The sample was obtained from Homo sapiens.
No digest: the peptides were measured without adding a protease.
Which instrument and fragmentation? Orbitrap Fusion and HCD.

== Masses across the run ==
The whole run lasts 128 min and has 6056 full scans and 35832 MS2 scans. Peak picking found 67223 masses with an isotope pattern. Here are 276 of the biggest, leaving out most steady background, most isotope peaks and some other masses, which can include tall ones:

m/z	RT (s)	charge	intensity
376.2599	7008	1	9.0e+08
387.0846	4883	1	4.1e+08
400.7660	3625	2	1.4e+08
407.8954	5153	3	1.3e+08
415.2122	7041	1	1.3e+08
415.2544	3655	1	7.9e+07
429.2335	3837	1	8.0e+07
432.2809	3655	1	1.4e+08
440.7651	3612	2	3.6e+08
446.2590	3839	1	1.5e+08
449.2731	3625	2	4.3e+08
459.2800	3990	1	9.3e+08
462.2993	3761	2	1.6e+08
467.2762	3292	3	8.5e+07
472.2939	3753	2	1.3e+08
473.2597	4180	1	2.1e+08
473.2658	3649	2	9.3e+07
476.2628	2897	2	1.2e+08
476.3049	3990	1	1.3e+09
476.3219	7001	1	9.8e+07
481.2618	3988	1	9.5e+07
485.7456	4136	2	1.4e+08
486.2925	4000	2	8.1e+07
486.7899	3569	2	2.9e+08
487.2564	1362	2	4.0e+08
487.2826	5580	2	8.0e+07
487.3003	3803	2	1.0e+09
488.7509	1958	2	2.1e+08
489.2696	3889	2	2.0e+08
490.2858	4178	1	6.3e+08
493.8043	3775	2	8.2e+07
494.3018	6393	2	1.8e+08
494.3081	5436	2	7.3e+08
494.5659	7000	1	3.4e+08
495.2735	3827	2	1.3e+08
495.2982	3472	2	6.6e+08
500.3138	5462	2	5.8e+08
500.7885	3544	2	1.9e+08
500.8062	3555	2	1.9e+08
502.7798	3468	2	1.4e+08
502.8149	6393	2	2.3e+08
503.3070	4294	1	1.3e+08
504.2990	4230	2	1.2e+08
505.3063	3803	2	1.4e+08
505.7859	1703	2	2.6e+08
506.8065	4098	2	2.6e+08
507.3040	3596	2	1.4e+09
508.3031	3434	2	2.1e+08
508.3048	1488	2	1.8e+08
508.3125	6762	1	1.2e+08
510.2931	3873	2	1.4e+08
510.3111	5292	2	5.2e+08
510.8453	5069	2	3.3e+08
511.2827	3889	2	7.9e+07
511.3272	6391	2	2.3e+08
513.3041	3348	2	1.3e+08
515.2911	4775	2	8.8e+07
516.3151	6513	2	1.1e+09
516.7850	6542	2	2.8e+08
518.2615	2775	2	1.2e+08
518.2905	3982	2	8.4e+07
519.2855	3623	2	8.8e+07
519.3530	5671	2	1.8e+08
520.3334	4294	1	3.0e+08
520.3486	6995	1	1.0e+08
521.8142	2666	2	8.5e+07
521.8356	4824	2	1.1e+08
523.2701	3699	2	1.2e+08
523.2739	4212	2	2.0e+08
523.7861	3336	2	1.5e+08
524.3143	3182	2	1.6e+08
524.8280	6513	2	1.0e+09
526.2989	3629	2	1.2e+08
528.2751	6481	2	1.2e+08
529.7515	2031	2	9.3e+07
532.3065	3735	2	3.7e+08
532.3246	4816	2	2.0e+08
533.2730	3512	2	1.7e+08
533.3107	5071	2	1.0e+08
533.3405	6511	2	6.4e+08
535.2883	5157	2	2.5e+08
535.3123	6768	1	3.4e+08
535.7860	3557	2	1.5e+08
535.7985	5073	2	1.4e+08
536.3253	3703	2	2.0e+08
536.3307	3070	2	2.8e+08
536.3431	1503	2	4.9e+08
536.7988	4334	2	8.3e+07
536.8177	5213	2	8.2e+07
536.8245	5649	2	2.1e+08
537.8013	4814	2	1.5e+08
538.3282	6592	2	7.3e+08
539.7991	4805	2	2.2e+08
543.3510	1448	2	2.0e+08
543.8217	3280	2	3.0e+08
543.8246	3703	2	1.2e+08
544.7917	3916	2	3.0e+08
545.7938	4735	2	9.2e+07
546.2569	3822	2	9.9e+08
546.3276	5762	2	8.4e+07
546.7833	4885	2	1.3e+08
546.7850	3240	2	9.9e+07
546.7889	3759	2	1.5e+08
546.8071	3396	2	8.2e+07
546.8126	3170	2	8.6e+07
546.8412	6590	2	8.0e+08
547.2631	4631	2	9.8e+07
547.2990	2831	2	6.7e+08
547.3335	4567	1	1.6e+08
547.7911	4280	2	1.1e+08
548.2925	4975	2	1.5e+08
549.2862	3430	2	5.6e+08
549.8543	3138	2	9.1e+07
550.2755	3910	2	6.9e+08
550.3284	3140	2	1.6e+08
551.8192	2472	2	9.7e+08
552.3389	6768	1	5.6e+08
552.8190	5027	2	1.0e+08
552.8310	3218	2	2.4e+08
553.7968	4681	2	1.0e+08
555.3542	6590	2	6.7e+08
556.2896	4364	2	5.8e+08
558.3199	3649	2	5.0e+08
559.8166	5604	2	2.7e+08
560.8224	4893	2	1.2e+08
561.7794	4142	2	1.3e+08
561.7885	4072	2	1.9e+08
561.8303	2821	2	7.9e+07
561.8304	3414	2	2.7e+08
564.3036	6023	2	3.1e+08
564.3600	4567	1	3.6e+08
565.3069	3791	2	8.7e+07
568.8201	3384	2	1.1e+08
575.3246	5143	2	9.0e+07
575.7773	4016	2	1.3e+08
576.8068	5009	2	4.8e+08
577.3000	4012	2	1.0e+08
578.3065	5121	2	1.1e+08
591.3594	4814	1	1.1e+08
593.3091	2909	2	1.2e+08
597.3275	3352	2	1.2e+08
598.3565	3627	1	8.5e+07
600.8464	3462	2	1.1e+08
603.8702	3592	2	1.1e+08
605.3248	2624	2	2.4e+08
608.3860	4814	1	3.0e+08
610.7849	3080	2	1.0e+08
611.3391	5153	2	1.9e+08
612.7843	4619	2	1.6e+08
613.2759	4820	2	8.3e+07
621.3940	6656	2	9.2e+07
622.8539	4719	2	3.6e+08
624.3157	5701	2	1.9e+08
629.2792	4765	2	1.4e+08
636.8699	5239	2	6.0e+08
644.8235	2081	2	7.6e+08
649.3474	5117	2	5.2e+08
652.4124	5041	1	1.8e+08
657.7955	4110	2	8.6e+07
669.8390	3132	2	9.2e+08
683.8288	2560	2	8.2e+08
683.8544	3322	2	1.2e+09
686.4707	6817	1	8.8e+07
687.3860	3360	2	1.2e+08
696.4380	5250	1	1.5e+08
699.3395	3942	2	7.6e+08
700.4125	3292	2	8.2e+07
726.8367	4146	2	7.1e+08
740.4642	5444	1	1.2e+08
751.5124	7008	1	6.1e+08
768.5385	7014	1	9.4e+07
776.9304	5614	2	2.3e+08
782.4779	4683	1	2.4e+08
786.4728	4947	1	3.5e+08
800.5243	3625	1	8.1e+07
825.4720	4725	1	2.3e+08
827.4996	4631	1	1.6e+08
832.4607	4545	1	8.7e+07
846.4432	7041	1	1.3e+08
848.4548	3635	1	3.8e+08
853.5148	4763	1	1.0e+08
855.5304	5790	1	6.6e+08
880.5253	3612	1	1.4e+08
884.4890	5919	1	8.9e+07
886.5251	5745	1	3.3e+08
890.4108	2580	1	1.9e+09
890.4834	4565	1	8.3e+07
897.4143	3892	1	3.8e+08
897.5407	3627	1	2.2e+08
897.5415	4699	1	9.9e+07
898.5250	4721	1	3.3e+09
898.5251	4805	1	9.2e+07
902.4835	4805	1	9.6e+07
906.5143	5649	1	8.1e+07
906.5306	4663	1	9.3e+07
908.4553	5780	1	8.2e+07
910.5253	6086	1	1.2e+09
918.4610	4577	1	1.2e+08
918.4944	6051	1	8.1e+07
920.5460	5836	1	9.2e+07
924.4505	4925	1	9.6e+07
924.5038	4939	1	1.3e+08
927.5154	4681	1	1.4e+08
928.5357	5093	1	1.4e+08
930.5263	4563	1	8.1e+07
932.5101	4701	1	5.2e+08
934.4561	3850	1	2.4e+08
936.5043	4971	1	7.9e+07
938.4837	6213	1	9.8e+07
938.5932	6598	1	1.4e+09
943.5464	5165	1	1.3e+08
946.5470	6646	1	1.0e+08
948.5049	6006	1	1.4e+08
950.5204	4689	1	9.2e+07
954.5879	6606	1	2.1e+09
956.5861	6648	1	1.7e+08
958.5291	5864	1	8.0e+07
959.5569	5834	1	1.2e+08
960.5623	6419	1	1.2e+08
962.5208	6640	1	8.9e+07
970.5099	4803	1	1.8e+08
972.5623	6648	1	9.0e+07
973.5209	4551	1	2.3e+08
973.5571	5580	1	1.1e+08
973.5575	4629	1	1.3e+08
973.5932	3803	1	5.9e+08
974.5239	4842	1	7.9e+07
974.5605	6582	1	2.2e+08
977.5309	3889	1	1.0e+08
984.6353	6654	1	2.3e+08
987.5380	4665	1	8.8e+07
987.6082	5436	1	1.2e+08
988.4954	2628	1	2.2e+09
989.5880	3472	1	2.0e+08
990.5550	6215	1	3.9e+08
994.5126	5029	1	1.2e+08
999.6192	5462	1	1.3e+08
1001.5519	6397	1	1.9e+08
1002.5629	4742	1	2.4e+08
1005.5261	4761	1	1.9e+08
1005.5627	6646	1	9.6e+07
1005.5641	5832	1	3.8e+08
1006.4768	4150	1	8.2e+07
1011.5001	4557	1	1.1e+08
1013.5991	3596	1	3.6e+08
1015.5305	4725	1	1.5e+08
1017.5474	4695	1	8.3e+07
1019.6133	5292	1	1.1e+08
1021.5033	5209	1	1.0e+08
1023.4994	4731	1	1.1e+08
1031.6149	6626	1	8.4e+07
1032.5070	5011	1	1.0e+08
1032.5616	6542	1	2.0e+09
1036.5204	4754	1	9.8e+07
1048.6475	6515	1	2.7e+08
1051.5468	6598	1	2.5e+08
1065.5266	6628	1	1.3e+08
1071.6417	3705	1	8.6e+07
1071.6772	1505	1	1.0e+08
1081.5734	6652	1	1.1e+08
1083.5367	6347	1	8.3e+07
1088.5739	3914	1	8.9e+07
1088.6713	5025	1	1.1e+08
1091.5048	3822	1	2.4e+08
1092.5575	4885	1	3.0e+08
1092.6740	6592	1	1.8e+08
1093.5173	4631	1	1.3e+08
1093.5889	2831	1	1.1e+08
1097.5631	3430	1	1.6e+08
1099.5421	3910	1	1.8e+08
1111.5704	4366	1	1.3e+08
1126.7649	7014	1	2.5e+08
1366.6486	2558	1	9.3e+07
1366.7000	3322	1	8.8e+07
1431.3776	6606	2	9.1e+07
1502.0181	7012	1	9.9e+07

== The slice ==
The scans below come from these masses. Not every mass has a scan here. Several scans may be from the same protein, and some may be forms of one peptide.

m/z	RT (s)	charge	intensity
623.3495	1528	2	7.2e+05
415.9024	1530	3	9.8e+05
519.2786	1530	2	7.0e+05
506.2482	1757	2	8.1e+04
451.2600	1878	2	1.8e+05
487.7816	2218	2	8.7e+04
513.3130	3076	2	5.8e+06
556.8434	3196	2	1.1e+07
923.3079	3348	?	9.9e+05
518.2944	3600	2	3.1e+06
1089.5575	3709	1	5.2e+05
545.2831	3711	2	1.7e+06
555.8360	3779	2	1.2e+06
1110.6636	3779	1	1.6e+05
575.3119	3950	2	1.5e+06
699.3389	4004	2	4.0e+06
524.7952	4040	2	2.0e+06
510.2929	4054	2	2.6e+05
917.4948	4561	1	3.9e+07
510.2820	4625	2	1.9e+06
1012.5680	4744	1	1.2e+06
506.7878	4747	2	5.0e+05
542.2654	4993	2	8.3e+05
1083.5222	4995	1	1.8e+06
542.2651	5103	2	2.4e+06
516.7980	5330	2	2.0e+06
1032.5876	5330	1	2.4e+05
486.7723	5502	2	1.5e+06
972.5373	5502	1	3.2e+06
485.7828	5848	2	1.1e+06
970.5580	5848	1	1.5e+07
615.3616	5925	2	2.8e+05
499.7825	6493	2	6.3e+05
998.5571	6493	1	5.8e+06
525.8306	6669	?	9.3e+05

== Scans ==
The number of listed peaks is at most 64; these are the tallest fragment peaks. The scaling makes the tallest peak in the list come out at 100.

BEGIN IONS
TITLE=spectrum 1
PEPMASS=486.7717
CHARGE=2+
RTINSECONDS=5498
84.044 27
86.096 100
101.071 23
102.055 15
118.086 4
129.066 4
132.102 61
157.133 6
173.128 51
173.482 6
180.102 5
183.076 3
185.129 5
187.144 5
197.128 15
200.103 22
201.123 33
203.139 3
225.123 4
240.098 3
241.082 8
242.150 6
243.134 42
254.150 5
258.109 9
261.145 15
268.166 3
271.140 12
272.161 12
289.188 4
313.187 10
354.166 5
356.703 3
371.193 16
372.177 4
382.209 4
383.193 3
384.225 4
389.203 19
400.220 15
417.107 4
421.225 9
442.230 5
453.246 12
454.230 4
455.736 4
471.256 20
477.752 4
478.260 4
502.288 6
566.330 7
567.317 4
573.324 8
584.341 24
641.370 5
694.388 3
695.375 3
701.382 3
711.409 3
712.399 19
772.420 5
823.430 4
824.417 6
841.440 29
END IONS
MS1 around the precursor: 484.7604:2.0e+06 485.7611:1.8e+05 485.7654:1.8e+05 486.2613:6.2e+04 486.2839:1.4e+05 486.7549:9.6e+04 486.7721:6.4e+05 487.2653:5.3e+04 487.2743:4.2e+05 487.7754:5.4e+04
Candidate: SLAQALQEL
P(correct): 0.99
Could also be: none
Source protein: Syntaxin-16 (STX16, O14662)
Peak labels:
* 132.102 = y1
* 261.145 = y2
* 389.203 = y3
* 502.288 = y4
* 573.324 = y5
* 701.382 = y6
* 772.420 = y7
* 201.123 = b2
* 272.161 = b3
* 400.220 = b4
* 471.256 = b5
* 584.341 = b6
* 712.399 = b7
* 841.440 = b8
* 243.134 = y2-H2O
* 371.193 = y3-H2O
* 372.177 = y3-NH3
* 254.150 = b3-H2O
* 382.209 = b4-H2O
* 383.193 = b4-NH3
* 453.246 = b5-H2O
* 454.230 = b5-NH3
* 566.330 = b6-H2O
* 567.317 = b6-NH3
* 694.388 = b7-H2O
* 695.375 = b7-NH3
* 823.430 = b8-H2O
* 824.417 = b8-NH3
* 173.128 = a2
* 478.260 = prec-NH3++
* 157.133 = int(LA-CO)
* 185.129 = int(LA)
* 200.103 = int(AQ)
* 240.098 = int(QE-H2O)
* 242.150 = int(LQ)
* 258.109 = int(QE)
* 271.140 = int(AQA)
* 313.187 = int(LAQ)
* 384.225 = int(LAQA)
* 442.230 = int(ALQE)
* 84.044 = Imm-E-H2O
* 86.096 = Imm-L/I
* 101.071 = Imm-Q
* 102.055 = Imm-E

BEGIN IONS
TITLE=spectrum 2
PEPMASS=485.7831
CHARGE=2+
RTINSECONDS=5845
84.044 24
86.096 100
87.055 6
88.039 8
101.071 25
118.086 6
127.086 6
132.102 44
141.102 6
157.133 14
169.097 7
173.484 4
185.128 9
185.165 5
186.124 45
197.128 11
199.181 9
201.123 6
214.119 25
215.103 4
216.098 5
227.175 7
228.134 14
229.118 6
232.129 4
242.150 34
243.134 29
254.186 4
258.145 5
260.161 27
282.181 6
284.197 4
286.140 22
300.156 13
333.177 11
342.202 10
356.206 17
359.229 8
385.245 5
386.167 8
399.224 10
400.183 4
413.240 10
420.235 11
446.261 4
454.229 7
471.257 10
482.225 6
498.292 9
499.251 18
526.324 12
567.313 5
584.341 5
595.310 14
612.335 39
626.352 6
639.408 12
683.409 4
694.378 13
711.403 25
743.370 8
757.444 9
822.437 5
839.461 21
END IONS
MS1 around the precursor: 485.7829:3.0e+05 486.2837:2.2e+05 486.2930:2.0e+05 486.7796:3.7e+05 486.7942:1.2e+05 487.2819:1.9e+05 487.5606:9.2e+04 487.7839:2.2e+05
Candidate: NVDGLLVQL
P(correct): 0.99
Could also be: none
Source protein: Bifunctional methylenetetrahydrofolate dehydrogenase/cyclohydrolase, mitochondrial (MTHFD2, P13995)
Peak labels:
* 132.102 = y1
* 260.161 = y2
* 359.229 = y3
* 757.444 = y7
* 214.119 = b2
* 386.167 = b4
* 499.251 = b5
* 612.335 = b6
* 711.403 = b7
* 839.461 = b8
* 242.150 = y2-H2O
* 243.134 = y2-NH3
* 342.202 = y3-NH3
* 482.225 = b5-NH3
* 595.310 = b6-NH3
* 694.378 = b7-NH3
* 822.437 = b8-NH3
* 87.055 = a1
* 186.124 = a2
* 471.257 = a5
* 584.341 = a6
* 683.409 = a7
* 199.181 = int(LL-CO)
* 215.103 = int(VD)
* 227.175 = int(LL)
* 228.134 = int(VQ)
* 284.197 = int(GLL)
* 286.140 = int(DGL)
* 399.224 = int(DGLL)
* 84.044 = Imm-Q-NH3
* 86.096 = Imm-L/I
* 88.039 = Imm-D
* 101.071 = Imm-Q
Further peaks fit a co-eluting peptide: ALDILITNV/2 at m/z 486.29, with y1 118.086, b2 185.128, y2 232.129, b3 300.156, y3 333.177, b4 413.240, y4 446.261, b5 526.324, b6 639.408

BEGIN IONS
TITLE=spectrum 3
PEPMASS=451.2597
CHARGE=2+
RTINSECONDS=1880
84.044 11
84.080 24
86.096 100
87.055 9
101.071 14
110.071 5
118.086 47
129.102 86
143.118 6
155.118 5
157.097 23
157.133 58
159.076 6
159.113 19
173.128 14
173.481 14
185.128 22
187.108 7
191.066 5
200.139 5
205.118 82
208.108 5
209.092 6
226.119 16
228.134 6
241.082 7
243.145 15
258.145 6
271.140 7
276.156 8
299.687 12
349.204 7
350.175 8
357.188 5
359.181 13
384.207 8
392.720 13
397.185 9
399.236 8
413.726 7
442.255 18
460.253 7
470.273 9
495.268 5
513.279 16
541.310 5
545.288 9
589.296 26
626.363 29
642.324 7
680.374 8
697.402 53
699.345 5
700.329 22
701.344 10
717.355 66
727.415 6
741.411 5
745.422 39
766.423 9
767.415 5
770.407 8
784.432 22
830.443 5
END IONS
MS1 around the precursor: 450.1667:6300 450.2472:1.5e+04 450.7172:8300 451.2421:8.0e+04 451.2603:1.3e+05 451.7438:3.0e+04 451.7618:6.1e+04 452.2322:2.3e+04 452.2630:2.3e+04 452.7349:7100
Candidate: GVNKNIASV
P(correct): 0.99
Could also be: none
Source protein: Target of rapamycin complex subunit LST8 (MLST8, Q9BVC4)
Peak labels:
* 118.086 = y1
* 205.118 = y2
* 276.156 = y3
* 745.422 = y7
* 157.097 = b2
* 271.140 = b3
* 399.236 = b4
* 513.279 = b5
* 626.363 = b6
* 697.402 = b7
* 349.204 = b7++
* 784.432 = b8
* 392.720 = b8++
* 187.108 = y2-H2O
* 258.145 = y3-H2O
* 727.415 = y7-H2O
* 495.268 = b5-H2O
* 680.374 = b7-NH3
* 766.423 = b8-H2O
* 384.207 = b8-NH3++
* 129.102 = a2
* 243.145 = a3
* 442.255 = prec-H2O++
* 157.133 = int(IA-CO)
* 159.076 = int(AS)
* 185.128 = int(IA)
* 200.139 = int(NI-CO)
* 228.134 = int(NI)
* 357.188 = int(NKN)
* 470.273 = int(NKNI)
* 84.080 = Imm-K-NH3
* 86.096 = Imm-L/I
* 87.055 = Imm-N

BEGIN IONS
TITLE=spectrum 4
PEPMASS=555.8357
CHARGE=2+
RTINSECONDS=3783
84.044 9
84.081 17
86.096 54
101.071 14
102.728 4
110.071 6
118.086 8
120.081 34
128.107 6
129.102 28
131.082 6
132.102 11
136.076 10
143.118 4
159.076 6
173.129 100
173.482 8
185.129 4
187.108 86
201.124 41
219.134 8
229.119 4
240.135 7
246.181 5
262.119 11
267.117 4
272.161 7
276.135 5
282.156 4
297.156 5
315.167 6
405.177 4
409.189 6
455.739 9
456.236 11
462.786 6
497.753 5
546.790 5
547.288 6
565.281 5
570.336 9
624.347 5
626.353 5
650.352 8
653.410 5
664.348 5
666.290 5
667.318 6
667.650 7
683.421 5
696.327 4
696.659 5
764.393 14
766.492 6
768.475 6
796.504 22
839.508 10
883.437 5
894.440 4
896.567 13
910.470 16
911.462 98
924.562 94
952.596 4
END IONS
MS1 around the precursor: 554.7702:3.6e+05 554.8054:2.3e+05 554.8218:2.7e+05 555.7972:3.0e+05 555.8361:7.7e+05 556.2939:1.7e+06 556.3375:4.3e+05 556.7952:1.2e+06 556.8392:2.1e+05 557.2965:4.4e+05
Candidate: SALAARLLQPA
P(correct): 0.99
Could also be: none
Source protein: Bifunctional methylenetetrahydrofolate dehydrogenase/cyclohydrolase, mitochondrial (MTHFD2, P13995)
Peak labels:
* 187.108 = y2
* 315.167 = y3
* 768.475 = y7
* 839.508 = y8
* 952.596 = y9
* 159.076 = b2
* 272.161 = b3
* 570.336 = b6
* 683.421 = b7
* 796.504 = b8
* 924.562 = b9
* 462.786 = b9++
* 297.156 = y3-H2O
* 131.082 = a2
* 896.567 = a9
* 84.044 = Imm-Q-NH3
* 86.096 = Imm-L/I
* 101.071 = Imm-Q

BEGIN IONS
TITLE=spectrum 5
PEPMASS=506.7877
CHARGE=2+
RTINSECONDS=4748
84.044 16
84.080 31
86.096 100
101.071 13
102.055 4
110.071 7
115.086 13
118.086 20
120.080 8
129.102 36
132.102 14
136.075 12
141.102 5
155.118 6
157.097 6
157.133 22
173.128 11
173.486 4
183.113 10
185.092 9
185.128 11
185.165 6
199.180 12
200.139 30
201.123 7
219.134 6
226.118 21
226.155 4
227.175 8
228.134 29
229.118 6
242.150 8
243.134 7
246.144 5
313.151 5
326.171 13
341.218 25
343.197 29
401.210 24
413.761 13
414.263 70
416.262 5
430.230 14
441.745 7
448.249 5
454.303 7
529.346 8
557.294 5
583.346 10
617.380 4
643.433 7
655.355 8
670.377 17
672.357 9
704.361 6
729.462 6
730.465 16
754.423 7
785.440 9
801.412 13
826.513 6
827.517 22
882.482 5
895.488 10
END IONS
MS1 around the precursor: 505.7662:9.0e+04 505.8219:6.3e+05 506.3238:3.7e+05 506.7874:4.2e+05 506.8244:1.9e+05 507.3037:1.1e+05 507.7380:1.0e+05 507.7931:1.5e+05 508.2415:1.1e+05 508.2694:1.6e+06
Candidate: NLLIESPQV
P(correct): 0.99
Could also be: none
Source protein: Exophilin-5 (EXPH5, Q8NEV8)
Peak labels:
* 118.086 = y1
* 246.144 = y2
* 343.197 = y3
* 430.230 = y4
* 672.357 = y6
* 785.440 = y7
* 228.134 = b2
* 341.218 = b3
* 454.303 = b4
* 583.346 = b5
* 670.377 = b6
* 895.488 = b8
* 229.118 = y2-NH3
* 326.171 = y3-NH3
* 200.139 = a2
* 313.151 = int(SPQ)
* 84.044 = Imm-E-H2O
* 86.096 = Imm-L/I
* 101.071 = Imm-Q
* 102.055 = Imm-E

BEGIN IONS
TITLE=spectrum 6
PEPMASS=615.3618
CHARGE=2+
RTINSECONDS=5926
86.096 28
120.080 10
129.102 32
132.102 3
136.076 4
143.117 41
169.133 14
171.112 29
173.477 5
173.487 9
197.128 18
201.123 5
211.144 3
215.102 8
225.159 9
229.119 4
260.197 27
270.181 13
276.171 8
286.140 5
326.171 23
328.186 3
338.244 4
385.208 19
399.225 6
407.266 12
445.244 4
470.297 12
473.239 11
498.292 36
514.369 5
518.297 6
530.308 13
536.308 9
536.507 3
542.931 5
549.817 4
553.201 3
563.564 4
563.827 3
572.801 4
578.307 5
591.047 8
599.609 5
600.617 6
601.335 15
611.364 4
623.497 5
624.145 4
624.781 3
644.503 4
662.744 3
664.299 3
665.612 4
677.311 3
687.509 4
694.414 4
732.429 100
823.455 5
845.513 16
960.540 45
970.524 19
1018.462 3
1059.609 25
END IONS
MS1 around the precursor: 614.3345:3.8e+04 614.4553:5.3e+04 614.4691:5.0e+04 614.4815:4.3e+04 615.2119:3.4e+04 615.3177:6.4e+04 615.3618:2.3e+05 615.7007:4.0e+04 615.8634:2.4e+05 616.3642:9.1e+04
Candidate: GLVDIPVEFKL
P(correct): 0.99
Could also be: none
Source protein: Endoplasmic reticulum transmembrane helix translocase (ATP13A1, Q9HD20)
Peak labels:
* 132.102 = y1
* 260.197 = y2
* 407.266 = y3
* 536.308 = y4
* 732.429 = y6
* 845.513 = y7
* 960.540 = y8
* 1059.609 = y9
* 530.308 = y9++
* 171.112 = b2
* 270.181 = b3
* 385.208 = b4
* 498.292 = b5
* 694.414 = b7
* 823.455 = b8
* 970.524 = b9
* 549.817 = b10++
* 518.297 = y4-H2O
* 143.117 = a2
* 470.297 = a5
* 169.133 = int(PV-CO)
* 197.128 = int(PV)
* 201.123 = int(DI-CO)
* 211.144 = int(IP)
* 215.102 = int(VD)
* 229.119 = int(DI)
* 276.171 = int(FK)
* 326.171 = int(DIP)
* 328.186 = int(LVD)
* 473.239 = int(PVEF)
* 601.335 = int(PVEFK)
* 86.096 = Imm-L/I
* 120.080 = Imm-F

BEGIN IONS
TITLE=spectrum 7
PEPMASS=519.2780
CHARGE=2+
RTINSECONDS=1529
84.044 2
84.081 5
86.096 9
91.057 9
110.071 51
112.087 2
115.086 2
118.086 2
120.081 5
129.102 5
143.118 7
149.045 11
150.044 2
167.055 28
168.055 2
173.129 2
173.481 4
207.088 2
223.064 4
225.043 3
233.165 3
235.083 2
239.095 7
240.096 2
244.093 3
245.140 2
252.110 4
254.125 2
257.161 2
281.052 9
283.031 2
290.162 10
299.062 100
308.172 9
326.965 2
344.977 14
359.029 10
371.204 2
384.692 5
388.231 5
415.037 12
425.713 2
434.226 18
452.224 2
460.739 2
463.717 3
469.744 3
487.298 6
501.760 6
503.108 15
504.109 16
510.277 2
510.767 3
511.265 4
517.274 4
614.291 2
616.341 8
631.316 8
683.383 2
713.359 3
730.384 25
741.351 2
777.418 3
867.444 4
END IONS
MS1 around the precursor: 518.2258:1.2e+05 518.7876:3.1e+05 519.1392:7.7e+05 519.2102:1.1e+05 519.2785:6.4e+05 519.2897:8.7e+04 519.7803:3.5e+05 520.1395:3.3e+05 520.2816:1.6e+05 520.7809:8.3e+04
Candidate: GLHNEVNRV
P(correct): 0.99
Could also be: none
Source protein: Ubiquitin carboxyl-terminal hydrolase 2 (USP2, O75604)
Peak labels:
* 118.086 = y1
* 388.231 = y3
* 487.298 = y4
* 616.341 = y5
* 730.384 = y6
* 867.444 = y7
* 434.226 = y7++
* 308.172 = b3
* 460.739 = b8++
* 257.161 = y2-NH3
* 371.204 = y3-NH3
* 713.359 = y6-NH3
* 425.713 = y7-NH3++
* 290.162 = b3-H2O
* 452.224 = b8-NH3++
* 143.118 = a2
* 510.277 = prec-H2O++
* 510.767 = prec-NH3++
* 84.044 = Imm-E-H2O
* 86.096 = Imm-L/I
* 110.071 = Imm-H
* 112.087 = Imm-R-NH3
* 511.265 = prec-NH3++ 13C

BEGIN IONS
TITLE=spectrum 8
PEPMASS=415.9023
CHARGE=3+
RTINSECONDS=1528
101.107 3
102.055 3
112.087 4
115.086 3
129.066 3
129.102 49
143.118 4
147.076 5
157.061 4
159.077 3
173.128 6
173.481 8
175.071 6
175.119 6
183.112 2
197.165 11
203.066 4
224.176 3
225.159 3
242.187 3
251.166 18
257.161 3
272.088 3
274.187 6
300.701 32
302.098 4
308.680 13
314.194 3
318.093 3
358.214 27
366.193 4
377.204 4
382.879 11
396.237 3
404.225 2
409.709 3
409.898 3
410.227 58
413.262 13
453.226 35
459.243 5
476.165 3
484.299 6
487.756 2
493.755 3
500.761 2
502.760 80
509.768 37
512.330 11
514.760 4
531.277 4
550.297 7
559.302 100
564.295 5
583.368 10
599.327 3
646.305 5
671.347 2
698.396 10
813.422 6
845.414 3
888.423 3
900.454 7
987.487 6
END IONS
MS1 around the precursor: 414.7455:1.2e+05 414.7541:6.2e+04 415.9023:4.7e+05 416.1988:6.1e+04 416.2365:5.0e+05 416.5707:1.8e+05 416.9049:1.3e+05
Candidate: KLSSDDAVRRV
P(correct): 0.98
Could also be: none
Source protein: TRAF3-interacting protein 1 (TRAF3IP1, Q8TDR0)
Peak labels:
* 274.187 = y2
* 300.701 = y5++
* 358.214 = y6++
* 459.243 = y8++
* 502.760 = y9++
* 559.302 = y10++
* 242.187 = b2
* 531.277 = b5
* 646.305 = b6
* 257.161 = y2-NH3
* 413.262 = y3-NH3
* 512.330 = y4-NH3
* 583.368 = y5-NH3
* 698.396 = y6-NH3
* 813.422 = y7-NH3
* 900.454 = y8-NH3
* 987.487 = y9-NH3
* 493.755 = y9-H2O++
* 550.297 = y10-H2O++
* 224.176 = b2-H2O
* 225.159 = b2-NH3
* 101.107 = a1
* 409.898 = prec-H2O+++
* 410.227 = prec-NH3+++
* 147.076 = int(SS-CO)
* 157.061 = int(SS-H2O)
* 175.071 = int(SS)
* 203.066 = int(SD)
* 302.098 = int(DDA)
* 318.093 = int(SDD)
* 112.087 = Imm-R-NH3

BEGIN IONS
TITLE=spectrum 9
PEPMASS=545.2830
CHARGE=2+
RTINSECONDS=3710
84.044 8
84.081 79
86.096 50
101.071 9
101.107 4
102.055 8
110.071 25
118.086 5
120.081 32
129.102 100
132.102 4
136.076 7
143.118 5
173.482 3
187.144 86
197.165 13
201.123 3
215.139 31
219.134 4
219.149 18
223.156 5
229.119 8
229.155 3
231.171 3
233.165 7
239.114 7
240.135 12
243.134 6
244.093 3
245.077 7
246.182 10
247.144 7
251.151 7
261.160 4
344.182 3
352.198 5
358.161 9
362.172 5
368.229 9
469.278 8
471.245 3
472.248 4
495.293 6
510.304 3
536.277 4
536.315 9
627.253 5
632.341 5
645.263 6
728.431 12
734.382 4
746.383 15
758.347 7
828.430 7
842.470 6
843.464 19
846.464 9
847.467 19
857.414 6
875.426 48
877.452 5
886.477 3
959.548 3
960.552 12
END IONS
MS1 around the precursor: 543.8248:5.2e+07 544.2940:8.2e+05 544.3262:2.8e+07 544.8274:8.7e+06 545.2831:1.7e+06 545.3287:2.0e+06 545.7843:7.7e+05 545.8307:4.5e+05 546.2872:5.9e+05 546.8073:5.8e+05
Candidate: TLENYTHLV
P(correct): 0.99
Could also be: none
Source protein: Zinc finger protein 184 (ZNF184, Q99676)
Peak labels:
* 118.086 = y1
* 231.171 = y2
* 368.229 = y3
* 469.278 = y4
* 632.341 = y5
* 746.383 = y6
* 875.426 = y7
* 215.139 = b2
* 344.182 = b3
* 857.414 = y7-H2O
* 187.144 = a2
* 536.277 = prec-H2O++
* 352.198 = int(THL)
* 84.044 = Imm-E-H2O
* 86.096 = Imm-L/I
* 102.055 = Imm-E
* 110.071 = Imm-H
* 136.076 = Imm-Y

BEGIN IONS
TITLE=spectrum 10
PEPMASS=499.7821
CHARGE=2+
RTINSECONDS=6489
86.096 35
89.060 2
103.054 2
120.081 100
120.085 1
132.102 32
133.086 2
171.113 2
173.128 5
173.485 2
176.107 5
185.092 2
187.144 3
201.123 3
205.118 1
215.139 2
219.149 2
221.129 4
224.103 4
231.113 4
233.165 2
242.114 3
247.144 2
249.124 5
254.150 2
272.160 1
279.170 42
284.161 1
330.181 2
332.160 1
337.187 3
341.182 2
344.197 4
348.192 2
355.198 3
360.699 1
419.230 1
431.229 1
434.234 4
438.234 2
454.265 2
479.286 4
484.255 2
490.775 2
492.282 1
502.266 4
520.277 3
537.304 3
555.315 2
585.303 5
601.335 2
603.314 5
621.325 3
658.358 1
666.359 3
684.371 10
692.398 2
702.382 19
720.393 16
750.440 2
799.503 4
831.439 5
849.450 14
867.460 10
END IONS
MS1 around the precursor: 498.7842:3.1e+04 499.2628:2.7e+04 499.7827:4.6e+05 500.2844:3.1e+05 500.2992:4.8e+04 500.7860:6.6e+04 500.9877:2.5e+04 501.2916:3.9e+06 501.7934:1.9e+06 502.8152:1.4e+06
Candidate: FTLGTTVFL
P(correct): 0.99
Could also be: none
Source protein: NADH dehydrogenase [ubiquinone] 1 subunit C1, mitochondrial (NDUFC1, O43677)
Peak labels:
* 132.102 = y1
* 279.170 = y2
* 479.286 = y4
* 750.440 = y7
* 249.124 = b2
* 419.230 = b4
* 520.277 = b5
* 621.325 = b6
* 720.393 = b7
* 867.460 = b8
* 231.113 = b2-H2O
* 344.197 = b3-H2O
* 502.266 = b5-H2O
* 603.314 = b6-H2O
* 702.382 = b7-H2O
* 849.450 = b8-H2O
* 221.129 = a2
* 492.282 = a5
* 692.398 = a7
* 490.775 = prec-H2O++
* 171.113 = int(LG)
* 173.128 = int(TV-CO)
* 187.144 = int(TL-CO)
* 201.123 = int(TV)
* 215.139 = int(TL)
* 219.149 = int(VF-CO)
* 247.144 = int(VF)
* 254.150 = int(TLG-H2O)
* 272.160 = int(TLG)
* 330.181 = int(TVF-H2O)
* 348.192 = int(TVF)
* 86.096 = Imm-L/I
* 120.081 = Imm-F

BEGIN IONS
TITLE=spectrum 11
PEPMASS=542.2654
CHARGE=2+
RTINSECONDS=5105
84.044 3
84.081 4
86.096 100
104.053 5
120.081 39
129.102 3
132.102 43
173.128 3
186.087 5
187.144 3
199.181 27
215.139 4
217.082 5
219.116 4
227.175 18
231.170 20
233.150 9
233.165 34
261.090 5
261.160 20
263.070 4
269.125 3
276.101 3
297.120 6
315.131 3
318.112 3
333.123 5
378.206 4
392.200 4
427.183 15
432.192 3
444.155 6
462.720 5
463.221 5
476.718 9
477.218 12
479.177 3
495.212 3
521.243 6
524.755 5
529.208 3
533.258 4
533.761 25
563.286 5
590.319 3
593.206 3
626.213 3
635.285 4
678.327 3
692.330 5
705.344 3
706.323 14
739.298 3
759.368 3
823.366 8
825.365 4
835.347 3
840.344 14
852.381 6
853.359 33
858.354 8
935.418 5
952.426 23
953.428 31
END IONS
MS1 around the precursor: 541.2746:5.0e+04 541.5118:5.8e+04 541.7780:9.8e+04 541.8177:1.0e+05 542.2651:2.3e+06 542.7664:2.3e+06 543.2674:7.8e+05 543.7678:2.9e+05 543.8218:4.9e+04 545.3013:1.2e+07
Candidate: FIMEGGAM(ox)VL
P(correct): 0.99
Could also be: none
Source protein: DNA replication licensing factor MCM5 (MCM5, P33992)
Peak labels:
* 132.102 = y1
* 231.170 = y2
* 378.206 = y3
* 563.286 = y6
* 692.330 = y7
* 823.366 = y8
* 261.160 = b2
* 392.200 = b3
* 521.243 = b4
* 635.285 = b6
* 706.323 = b7
* 853.359 = b8
* 952.426 = b9
* 759.368 = y8-CH4SO
* 835.347 = b8-H2O
* 233.165 = a2
* 678.327 = a7
* 825.365 = a8
* 533.258 = prec-H2O++
* 186.087 = int(GGA)
* 261.090 = int(ME)
* 276.101 = int(GAM(ox))
* 315.131 = int(EGGA)
* 318.112 = int(MEG)
* 333.123 = int(GGAM(ox))
* 84.044 = Imm-E-H2O
* 86.096 = Imm-L/I
* 104.053 = Imm-M
* 120.081 = Imm-F
Further peaks fit a co-eluting peptide: IITDFDM(ox)TL/2 at m/z 542.77, with b2 227.175, y2 233.150, y4 495.212, b5 590.319, b6 705.344, b7 852.381, y7 858.354, b8 953.428

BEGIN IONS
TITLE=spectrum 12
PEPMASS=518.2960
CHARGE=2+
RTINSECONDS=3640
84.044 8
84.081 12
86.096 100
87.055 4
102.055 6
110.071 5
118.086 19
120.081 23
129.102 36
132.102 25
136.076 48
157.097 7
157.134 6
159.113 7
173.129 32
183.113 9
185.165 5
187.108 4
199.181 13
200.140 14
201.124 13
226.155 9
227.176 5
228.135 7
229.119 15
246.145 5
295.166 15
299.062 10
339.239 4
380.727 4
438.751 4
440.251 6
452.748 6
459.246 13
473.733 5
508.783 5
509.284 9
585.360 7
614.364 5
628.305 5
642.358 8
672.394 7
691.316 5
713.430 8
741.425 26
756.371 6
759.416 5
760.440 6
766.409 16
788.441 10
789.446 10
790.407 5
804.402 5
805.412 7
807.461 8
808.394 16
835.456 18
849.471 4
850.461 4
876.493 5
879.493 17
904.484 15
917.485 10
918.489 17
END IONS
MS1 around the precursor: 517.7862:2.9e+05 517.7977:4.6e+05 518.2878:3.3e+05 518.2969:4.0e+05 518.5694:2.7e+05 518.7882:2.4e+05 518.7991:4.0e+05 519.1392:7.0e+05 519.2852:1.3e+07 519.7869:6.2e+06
Candidate: GVISREVYL
P(correct): 0.99
Could also be: none
Source protein: Transmembrane and coiled-coil domain-containing protein 3 (TMCO3, Q6UWJ1)
Peak labels:
* 132.102 = y1
* 295.166 = y2
* 766.409 = y6
* 879.493 = y7
* 440.251 = y7++
* 157.097 = b2
* 642.358 = b6
* 741.425 = b7
* 904.484 = b8
* 452.748 = b8++
* 129.102 = a2
* 614.364 = a6
* 713.430 = a7
* 876.493 = a8
* 173.129 = int(IS-CO)
* 183.113 = int(IS-H2O)
* 201.124 = int(IS)
* 229.119 = int(EV)
* 84.044 = Imm-E-H2O
* 86.096 = Imm-L/I
* 102.055 = Imm-E
* 136.076 = Imm-Y

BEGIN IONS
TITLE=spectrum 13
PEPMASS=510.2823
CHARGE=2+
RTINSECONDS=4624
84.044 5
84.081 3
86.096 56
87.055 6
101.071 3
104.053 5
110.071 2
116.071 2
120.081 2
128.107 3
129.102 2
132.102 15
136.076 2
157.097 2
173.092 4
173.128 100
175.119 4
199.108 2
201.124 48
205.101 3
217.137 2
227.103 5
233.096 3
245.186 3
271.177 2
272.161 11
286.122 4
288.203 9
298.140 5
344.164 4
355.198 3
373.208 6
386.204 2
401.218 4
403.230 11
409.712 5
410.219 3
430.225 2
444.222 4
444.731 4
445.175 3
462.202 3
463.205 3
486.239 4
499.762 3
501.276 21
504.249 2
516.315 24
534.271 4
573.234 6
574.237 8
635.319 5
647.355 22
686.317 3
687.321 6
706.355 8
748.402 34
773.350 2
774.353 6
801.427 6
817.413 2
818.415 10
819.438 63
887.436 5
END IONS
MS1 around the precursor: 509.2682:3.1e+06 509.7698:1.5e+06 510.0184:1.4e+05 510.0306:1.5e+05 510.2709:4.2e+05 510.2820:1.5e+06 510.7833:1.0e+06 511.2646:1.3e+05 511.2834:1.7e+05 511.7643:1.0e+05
Candidate: SLATMIDRI
P(correct): 0.99
Could also be: none
Source protein: NIF3-like protein 1 (NIF3L1, Q9GZT8)
Peak labels:
* 132.102 = y1
* 288.203 = y2
* 403.230 = y3
* 516.315 = y4
* 647.355 = y5
* 748.402 = y6
* 819.438 = y7
* 410.219 = y7++
* 201.124 = b2
* 272.161 = b3
* 373.208 = b4
* 504.249 = b5
* 444.731 = b8++
* 271.177 = y2-NH3
* 386.204 = y3-NH3
* 801.427 = y7-H2O
* 401.218 = y7-H2O++
* 355.198 = b4-H2O
* 486.239 = b5-H2O
* 173.128 = a2
* 501.276 = prec-H2O++
* 173.092 = int(AT)
* 205.101 = int(TM-CO)
* 233.096 = int(TM)
* 86.096 = Imm-L/I
* 104.053 = Imm-M

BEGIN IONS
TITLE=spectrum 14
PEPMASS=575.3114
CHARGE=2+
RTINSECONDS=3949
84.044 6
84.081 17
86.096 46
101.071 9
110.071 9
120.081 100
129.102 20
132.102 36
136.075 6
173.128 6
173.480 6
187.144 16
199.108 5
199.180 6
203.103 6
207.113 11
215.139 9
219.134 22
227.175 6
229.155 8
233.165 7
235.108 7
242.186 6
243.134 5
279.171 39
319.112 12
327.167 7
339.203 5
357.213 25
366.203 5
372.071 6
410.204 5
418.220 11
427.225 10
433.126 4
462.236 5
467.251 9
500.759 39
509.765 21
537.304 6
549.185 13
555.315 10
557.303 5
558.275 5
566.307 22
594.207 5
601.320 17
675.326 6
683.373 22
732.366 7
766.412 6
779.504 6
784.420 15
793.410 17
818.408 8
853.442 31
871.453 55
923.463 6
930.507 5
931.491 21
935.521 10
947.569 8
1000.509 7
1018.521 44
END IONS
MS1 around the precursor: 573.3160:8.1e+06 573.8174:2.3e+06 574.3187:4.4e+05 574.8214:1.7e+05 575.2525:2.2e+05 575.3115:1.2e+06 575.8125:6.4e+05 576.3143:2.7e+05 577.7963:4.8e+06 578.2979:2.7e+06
Candidate: KLDPTQTSFL
P(correct): 0.99
Could also be: none
Source protein: Protein NDRG2 (NDRG2, Q9UN36)
Peak labels:
* 132.102 = y1
* 279.171 = y2
* 366.203 = y3
* 467.251 = y4
* 793.410 = y7
* 242.186 = b2
* 357.213 = b3
* 555.315 = b5
* 683.373 = b6
* 784.420 = b7
* 871.453 = b8
* 1018.521 = b9
* 509.765 = b9++
* 339.203 = b3-H2O
* 537.304 = b5-H2O
* 766.412 = b7-H2O
* 853.442 = b8-H2O
* 427.225 = b8-H2O++
* 1000.509 = b9-H2O
* 500.759 = b9-H2O++
* 566.307 = prec-H2O++
* 199.108 = int(PT)
* 207.113 = int(SF-CO)
* 235.108 = int(SF)
* 327.167 = int(PTQ)
* 84.044 = Imm-Q-NH3
* 84.081 = Imm-K-NH3
* 86.096 = Imm-L/I
* 101.071 = Imm-Q
* 120.081 = Imm-F

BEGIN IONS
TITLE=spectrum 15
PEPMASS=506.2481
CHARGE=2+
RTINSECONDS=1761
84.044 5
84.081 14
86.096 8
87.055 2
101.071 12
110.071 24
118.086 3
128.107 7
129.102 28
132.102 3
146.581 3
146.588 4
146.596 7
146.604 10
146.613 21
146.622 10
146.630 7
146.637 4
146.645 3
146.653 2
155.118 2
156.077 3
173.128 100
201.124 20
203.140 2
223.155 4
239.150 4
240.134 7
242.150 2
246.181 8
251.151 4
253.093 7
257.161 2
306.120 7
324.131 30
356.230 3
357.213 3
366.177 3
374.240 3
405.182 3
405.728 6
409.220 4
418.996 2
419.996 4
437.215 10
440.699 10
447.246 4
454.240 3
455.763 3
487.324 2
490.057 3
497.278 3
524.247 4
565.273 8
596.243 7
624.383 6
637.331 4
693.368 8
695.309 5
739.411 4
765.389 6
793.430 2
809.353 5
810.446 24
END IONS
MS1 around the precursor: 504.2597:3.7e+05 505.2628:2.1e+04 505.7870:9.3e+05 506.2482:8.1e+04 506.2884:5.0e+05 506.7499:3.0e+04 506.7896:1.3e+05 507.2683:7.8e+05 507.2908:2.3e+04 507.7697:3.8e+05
Candidate: HQDSQVNAL
P(correct): 0.90
Could also be: none
Source protein: Target of rapamycin complex subunit LST8 (MLST8, Q9BVC4)
Peak labels:
* 132.102 = y1
* 203.140 = y2
* 596.243 = b5
* 695.309 = b6
* 809.353 = b7
* 405.182 = b7++
* 440.699 = b8++
* 84.044 = Imm-Q-NH3
* 86.096 = Imm-L/I
* 87.055 = Imm-N
* 101.071 = Imm-Q
* 110.071 = Imm-H
Further peaks fit a co-eluting peptide: TVADHIQKV/2 at m/z 505.79, with y1 118.086, b2 201.124, y2 246.181, y3 374.240, y4 487.324, b5 524.247, y5 624.383, b6 637.331, y6 739.411, b7 765.389, y7 810.446

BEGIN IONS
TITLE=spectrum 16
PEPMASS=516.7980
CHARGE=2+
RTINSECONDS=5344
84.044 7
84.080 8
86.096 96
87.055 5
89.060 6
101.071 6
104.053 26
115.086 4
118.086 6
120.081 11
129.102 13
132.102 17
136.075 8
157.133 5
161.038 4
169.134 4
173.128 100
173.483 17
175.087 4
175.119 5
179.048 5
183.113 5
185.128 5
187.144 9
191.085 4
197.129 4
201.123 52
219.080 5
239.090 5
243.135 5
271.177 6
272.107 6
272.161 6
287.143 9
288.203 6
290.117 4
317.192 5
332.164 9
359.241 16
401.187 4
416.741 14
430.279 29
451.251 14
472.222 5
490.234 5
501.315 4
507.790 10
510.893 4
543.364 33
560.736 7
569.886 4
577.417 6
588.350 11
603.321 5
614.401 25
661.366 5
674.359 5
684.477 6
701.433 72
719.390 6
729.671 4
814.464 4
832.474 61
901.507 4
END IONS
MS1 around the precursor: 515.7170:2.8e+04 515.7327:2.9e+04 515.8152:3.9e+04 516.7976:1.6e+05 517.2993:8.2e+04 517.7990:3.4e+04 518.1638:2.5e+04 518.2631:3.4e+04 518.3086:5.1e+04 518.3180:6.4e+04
Candidate: SLMSALAARL
P(correct): 0.99
Could also be: none
Source protein: Bifunctional methylenetetrahydrofolate dehydrogenase/cyclohydrolase, mitochondrial (MTHFD2, P13995)
Peak labels:
* 132.102 = y1
* 288.203 = y2
* 359.241 = y3
* 430.279 = y4
* 543.364 = y5
* 614.401 = y6
* 701.433 = y7
* 832.474 = y8
* 416.741 = y8++
* 201.123 = b2
* 332.164 = b3
* 490.234 = b5
* 603.321 = b6
* 674.359 = b7
* 451.251 = b9++
* 271.177 = y2-NH3
* 814.464 = y8-H2O
* 183.113 = b2-H2O
* 401.187 = b4-H2O
* 472.222 = b5-H2O
* 173.128 = a2
* 507.790 = prec-H2O++
* 157.133 = int(AL-CO)
* 185.128 = int(AL)
* 191.085 = int(MS-CO)
* 219.080 = int(MS)
* 272.107 = int(MSA-H2O)
* 272.161 = int(SAL)
* 290.117 = int(MSA)
* 86.096 = Imm-L/I
* 104.053 = Imm-M

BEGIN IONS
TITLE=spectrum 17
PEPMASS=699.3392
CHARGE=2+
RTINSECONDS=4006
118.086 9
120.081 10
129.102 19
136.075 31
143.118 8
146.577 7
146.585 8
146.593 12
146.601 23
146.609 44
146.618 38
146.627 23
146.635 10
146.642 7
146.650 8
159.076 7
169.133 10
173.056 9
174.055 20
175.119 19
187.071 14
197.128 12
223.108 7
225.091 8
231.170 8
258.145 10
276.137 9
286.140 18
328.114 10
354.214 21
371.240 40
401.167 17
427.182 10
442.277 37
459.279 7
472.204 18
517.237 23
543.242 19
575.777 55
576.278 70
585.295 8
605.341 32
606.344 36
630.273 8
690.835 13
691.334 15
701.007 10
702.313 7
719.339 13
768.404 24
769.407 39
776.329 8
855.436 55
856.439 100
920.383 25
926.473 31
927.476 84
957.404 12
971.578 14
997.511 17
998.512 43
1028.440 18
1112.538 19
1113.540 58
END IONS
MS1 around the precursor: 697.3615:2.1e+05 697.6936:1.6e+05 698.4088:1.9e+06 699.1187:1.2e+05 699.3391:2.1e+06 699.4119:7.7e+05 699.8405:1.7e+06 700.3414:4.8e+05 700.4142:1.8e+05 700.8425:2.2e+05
Candidate: no reliable match

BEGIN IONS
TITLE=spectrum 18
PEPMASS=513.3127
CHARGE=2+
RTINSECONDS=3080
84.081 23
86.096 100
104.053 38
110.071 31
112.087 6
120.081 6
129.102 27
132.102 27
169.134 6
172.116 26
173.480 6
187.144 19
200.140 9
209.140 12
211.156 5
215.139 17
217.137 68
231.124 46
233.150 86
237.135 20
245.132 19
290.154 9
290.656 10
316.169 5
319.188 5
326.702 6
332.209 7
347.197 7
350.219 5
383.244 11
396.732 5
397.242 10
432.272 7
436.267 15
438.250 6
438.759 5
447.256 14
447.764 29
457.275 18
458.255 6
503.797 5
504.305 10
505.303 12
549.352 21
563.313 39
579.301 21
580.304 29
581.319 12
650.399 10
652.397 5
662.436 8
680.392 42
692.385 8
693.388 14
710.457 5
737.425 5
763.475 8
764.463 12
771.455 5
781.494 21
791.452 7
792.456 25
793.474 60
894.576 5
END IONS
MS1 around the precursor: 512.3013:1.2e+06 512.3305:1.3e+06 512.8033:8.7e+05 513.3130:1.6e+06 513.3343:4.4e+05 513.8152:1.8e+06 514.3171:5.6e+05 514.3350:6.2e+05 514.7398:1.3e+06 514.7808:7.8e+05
Candidate: MLAKHVITL
P(correct): 0.99
Could also be: none
Source protein: DNA replication licensing factor MCM5 (MCM5, P33992)
Peak labels:
* 132.102 = y1
* 233.150 = y2
* 710.457 = y6
* 781.494 = y7
* 894.576 = y8
* 245.132 = b2
* 316.169 = b3
* 581.319 = b5
* 680.392 = b6
* 793.474 = b7
* 397.242 = b7++
* 447.764 = b8++
* 215.139 = y2-H2O
* 764.463 = y7-NH3
* 563.313 = b5-H2O
* 438.759 = b8-H2O++
* 217.137 = a2
* 652.397 = a6
* 504.305 = prec-H2O++
* 200.140 = int(AK)
* 209.140 = int(HV-CO)
* 237.135 = int(HV)
* 350.219 = int(HVI)
* 436.267 = int(AKHV)
* 84.081 = Imm-K-NH3
* 86.096 = Imm-L/I
* 104.053 = Imm-M
* 110.071 = Imm-H

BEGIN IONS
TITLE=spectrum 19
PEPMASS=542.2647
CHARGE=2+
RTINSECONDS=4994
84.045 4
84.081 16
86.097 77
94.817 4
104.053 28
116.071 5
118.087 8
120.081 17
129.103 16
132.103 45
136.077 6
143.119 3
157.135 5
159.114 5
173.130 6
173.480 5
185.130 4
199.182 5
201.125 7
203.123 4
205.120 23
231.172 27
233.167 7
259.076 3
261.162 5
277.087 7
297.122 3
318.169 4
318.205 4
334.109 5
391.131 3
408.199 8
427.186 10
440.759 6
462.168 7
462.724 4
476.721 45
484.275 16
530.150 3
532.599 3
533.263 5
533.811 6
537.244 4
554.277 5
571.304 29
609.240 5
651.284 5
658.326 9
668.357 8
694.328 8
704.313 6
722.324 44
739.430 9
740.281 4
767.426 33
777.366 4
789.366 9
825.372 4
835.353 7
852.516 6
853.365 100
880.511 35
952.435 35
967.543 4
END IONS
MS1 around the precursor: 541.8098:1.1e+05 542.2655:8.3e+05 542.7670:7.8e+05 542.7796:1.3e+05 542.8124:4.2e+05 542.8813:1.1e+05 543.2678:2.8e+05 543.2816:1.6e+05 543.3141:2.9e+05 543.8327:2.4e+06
The same precursor as scan 11, but 2 min earlier. A modification may sit on another residue here, which would move the fragments between the two sites. The peaks in common include that scan's b2, b8, b9, y1 and y2.
Candidate: FIM(ox)EGGAMVL
P(correct): 0.99
Could also be: none
Source protein: DNA replication licensing factor MCM5 (MCM5, P33992)
Peak labels:
* 132.103 = y1
* 231.172 = y2
* 261.162 = b2
* 408.199 = b3
* 537.244 = b4
* 651.284 = b6
* 722.324 = b7
* 853.365 = b8
* 952.435 = b9
* 658.326 = y7-H2O
* 704.313 = b7-H2O
* 789.366 = b8-CH4SO
* 835.353 = b8-H2O
* 233.167 = a2
* 694.328 = a7
* 825.372 = a8
* 533.263 = prec-H2O++
* 259.076 = int(M(ox)E-H2O)
* 277.087 = int(M(ox)E)
* 334.109 = int(M(ox)EG)
* 391.131 = int(M(ox)EGG)
* 84.045 = Imm-E-H2O
* 86.097 = Imm-L/I
* 104.053 = Imm-M
* 120.081 = Imm-F

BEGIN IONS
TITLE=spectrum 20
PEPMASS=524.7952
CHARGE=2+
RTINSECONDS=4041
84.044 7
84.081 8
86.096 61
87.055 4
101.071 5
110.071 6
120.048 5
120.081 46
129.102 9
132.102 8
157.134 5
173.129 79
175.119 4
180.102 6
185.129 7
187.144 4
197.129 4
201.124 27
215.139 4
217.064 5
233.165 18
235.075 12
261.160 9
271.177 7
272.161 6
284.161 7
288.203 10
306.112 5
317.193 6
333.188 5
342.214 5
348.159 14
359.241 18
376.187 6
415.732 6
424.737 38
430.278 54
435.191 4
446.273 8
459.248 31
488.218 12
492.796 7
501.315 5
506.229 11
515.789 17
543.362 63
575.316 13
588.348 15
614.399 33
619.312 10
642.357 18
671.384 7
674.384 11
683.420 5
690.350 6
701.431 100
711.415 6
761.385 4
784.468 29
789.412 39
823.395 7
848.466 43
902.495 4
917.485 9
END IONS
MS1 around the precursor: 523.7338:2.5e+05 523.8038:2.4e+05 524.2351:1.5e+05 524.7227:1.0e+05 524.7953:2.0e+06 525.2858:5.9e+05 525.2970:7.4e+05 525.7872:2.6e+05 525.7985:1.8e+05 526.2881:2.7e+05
Compared with scan 16, the neutral mass is about 15.99 Da heavier. Shared peaks include that scan's b2, y1, y2, y3, y4, y5, y6 and y7. Shifted by that mass, divided by the ion's charge: scan 16's b3 to 348.159, b5 to 506.229, b6 to 619.312, b7 to 690.350, b9++ to 459.248.
Candidate: SLM(ox)SALAARL
P(correct): 0.99
Could also be: none
Source protein: Bifunctional methylenetetrahydrofolate dehydrogenase/cyclohydrolase, mitochondrial (MTHFD2, P13995)
Peak labels:
* 132.102 = y1
* 288.203 = y2
* 359.241 = y3
* 430.278 = y4
* 543.362 = y5
* 614.399 = y6
* 701.431 = y7
* 848.466 = y8
* 424.737 = y8++
* 201.124 = b2
* 348.159 = b3
* 435.191 = b4
* 506.229 = b5
* 619.312 = b6
* 690.350 = b7
* 761.385 = b8
* 917.485 = b9
* 459.248 = b9++
* 271.177 = y2-NH3
* 342.214 = y3-NH3
* 683.420 = y7-H2O
* 784.468 = y8-CH4SO
* 415.732 = y8-H2O++
* 284.161 = b3-CH4SO
* 488.218 = b5-H2O
* 173.129 = a2
* 492.796 = prec-CH4SO++
* 515.789 = prec-H2O++
* 157.134 = int(AL-CO)
* 185.129 = int(AL)
* 217.064 = int(M(ox)S-H2O)
* 235.075 = int(M(ox)S)
* 272.161 = int(SAL)
* 306.112 = int(M(ox)SA)
* 86.096 = Imm-L/I

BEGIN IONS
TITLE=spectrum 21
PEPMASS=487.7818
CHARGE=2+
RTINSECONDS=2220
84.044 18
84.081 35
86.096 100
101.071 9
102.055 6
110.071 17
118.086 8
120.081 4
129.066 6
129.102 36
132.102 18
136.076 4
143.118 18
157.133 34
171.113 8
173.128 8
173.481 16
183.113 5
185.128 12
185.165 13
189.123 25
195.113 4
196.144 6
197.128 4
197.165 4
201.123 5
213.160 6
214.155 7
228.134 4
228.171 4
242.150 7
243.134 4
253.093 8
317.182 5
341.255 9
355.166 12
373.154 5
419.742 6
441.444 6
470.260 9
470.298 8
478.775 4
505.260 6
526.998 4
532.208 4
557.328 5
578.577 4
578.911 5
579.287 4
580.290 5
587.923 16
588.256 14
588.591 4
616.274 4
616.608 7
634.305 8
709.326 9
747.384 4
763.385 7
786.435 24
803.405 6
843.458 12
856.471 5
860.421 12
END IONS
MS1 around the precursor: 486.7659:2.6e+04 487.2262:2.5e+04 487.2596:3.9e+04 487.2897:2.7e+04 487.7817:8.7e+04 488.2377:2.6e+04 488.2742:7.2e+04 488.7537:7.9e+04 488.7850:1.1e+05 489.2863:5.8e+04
Candidate: KVIESTQGL
P(correct): 0.99
Could also be: none
Source protein: Spectrin beta chain, non-erythrocytic 2 (SPTBN2, O15020)
Peak labels:
* 132.102 = y1
* 189.123 = y2
* 317.182 = y3
* 505.260 = y5
* 634.305 = y6
* 747.384 = y7
* 228.171 = b2
* 341.255 = b3
* 470.298 = b4
* 557.328 = b5
* 786.435 = b7
* 843.458 = b8
* 171.113 = y2-H2O
* 478.775 = prec-H2O++
* 84.044 = Imm-E-H2O
* 84.081 = Imm-K-NH3
* 86.096 = Imm-L/I
* 101.071 = Imm-Q
* 102.055 = Imm-E

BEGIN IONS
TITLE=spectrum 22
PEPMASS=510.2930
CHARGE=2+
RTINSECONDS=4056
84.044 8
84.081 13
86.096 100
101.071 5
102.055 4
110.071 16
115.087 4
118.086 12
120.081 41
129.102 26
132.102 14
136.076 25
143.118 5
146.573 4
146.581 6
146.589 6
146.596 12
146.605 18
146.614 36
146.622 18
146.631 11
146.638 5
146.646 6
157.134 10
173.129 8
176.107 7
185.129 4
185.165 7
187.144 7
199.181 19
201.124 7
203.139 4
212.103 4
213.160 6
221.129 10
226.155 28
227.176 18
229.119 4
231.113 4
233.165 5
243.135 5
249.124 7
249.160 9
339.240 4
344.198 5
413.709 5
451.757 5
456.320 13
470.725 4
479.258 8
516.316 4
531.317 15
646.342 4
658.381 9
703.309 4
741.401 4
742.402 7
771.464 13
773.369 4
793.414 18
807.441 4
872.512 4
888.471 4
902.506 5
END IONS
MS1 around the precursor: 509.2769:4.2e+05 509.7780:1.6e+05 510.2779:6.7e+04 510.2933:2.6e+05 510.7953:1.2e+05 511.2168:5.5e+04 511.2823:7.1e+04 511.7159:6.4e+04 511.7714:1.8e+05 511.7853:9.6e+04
Candidate: FTISDPKLV
P(correct): 0.99
Could also be: none
Source protein: tRNA-splicing endonuclease subunit Sen2 (TSEN2, Q8NCE0)
Peak labels:
* 118.086 = y1
* 456.320 = y4
* 658.381 = y6
* 771.464 = y7
* 872.512 = y8
* 249.124 = b2
* 902.506 = b8
* 451.757 = b8++
* 213.160 = y2-H2O
* 231.113 = b2-H2O
* 344.198 = b3-H2O
* 221.129 = a2
* 339.240 = int(PKL)
* 84.081 = Imm-K-NH3
* 86.096 = Imm-L/I
* 120.081 = Imm-F

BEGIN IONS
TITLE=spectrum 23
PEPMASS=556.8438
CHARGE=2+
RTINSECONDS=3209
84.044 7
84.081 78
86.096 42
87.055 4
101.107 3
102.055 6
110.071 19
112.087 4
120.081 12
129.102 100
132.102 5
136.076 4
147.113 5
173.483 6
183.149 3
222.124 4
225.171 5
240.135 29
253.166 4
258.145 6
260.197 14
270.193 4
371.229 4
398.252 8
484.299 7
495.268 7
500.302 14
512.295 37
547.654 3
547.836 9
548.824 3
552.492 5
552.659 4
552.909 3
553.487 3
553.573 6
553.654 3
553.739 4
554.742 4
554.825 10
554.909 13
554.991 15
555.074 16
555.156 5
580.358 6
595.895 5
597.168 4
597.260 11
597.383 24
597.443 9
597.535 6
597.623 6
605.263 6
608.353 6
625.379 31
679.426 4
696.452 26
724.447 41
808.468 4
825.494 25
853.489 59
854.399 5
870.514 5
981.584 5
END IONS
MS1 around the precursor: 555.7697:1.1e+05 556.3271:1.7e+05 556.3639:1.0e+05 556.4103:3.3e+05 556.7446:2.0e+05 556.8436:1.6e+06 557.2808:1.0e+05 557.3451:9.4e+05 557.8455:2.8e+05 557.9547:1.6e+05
Candidate: RLQNLVEKI
P(correct): 0.99
Could also be: none
Source protein: Transcription initiation factor TFIID subunit 4 (TAF4, O00268)
Peak labels:
* 132.102 = y1
* 260.197 = y2
* 270.193 = b2
* 398.252 = b3
* 512.295 = b4
* 625.379 = b5
* 724.447 = b6
* 853.489 = b7
* 981.584 = b8
* 371.229 = y3-H2O
* 253.166 = b2-NH3
* 495.268 = b4-NH3
* 608.353 = b5-NH3
* 484.299 = a4
* 597.383 = a5
* 696.452 = a6
* 825.494 = a7
* 547.836 = prec-H2O++
* 84.044 = Imm-E-H2O
* 84.081 = Imm-K-NH3
* 86.096 = Imm-L/I
* 87.055 = Imm-N
* 101.107 = Imm-K
* 102.055 = Imm-E
* 112.087 = Imm-R-NH3

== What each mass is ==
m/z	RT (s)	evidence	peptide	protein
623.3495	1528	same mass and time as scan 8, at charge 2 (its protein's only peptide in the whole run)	KLSSDDAVRRV	TRAF3IP1 (rests on one peptide)
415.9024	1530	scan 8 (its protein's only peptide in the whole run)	KLSSDDAVRRV	TRAF3IP1 (rests on one peptide)
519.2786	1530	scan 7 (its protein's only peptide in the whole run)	GLHNEVNRV	USP2 (rests on one peptide)
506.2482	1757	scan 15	HQDSQVNAL	MLST8
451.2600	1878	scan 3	GVNKNIASV	MLST8
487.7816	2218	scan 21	KVIESTQGL	SPTBN2
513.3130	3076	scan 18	MLAKHVITL	MCM5
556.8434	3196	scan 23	RLQNLVEKI	TAF4
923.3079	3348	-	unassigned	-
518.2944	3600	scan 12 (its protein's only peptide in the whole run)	GVISREVYL	TMCO3 (rests on one peptide)
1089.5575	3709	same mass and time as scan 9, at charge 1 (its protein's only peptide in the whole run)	TLENYTHLV	ZNF184 (rests on one peptide)
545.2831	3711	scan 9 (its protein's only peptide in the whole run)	TLENYTHLV	ZNF184 (rests on one peptide)
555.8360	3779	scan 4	SALAARLLQPA	MTHFD2
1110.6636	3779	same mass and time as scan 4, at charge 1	SALAARLLQPA	MTHFD2
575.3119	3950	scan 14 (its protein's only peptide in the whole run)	KLDPTQTSFL	NDRG2 (rests on one peptide)
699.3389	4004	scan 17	unassigned	-
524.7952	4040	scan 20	SLM(ox)SALAARL	MTHFD2
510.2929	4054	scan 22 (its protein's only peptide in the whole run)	FTISDPKLV	TSEN2 (rests on one peptide)
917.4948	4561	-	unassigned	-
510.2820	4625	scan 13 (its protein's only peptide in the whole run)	SLATMIDRI	NIF3L1 (rests on one peptide)
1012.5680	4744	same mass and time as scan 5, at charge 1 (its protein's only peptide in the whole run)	NLLIESPQV	EXPH5 (rests on one peptide)
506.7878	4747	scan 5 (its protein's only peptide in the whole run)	NLLIESPQV	EXPH5 (rests on one peptide)
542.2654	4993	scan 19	FIM(ox)EGGAMVL	MCM5
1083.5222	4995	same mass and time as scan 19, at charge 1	FIM(ox)EGGAMVL	MCM5
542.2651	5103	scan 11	FIMEGGAM(ox)VL	MCM5
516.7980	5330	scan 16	SLMSALAARL	MTHFD2
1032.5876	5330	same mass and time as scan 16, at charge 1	SLMSALAARL	MTHFD2
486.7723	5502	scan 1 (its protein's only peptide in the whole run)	SLAQALQEL	STX16 (rests on one peptide)
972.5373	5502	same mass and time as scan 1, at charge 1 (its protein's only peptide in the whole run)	SLAQALQEL	STX16 (rests on one peptide)
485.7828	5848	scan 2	NVDGLLVQL	MTHFD2
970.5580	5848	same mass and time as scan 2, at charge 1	NVDGLLVQL	MTHFD2
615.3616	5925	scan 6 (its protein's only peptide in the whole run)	GLVDIPVEFKL	ATP13A1 (rests on one peptide)
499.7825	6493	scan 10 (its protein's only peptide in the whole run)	FTLGTTVFL	NDUFC1 (rests on one peptide)
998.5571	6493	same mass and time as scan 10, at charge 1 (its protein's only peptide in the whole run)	FTLGTTVFL	NDUFC1 (rests on one peptide)
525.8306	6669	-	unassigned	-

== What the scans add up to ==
- Scans 2, 4, 16 and 20: 3 peptides of Bifunctional methylenetetrahydrofolate dehydrogenase/cyclohydrolase, mitochondrial (MTHFD2, P13995). These scans cover residues 5-18 and 125-133 of its 350 residues.
- Scans 3 and 15: 2 peptides of Target of rapamycin complex subunit LST8 (MLST8, Q9BVC4). These scans cover residues 40-48 and 83-91 of its 326 residues.
- Scans 11, 18 and 19: 2 peptides of DNA replication licensing factor MCM5 (MCM5, P33992). These scans cover residues 427-436 and 531-539 of its 734 residues.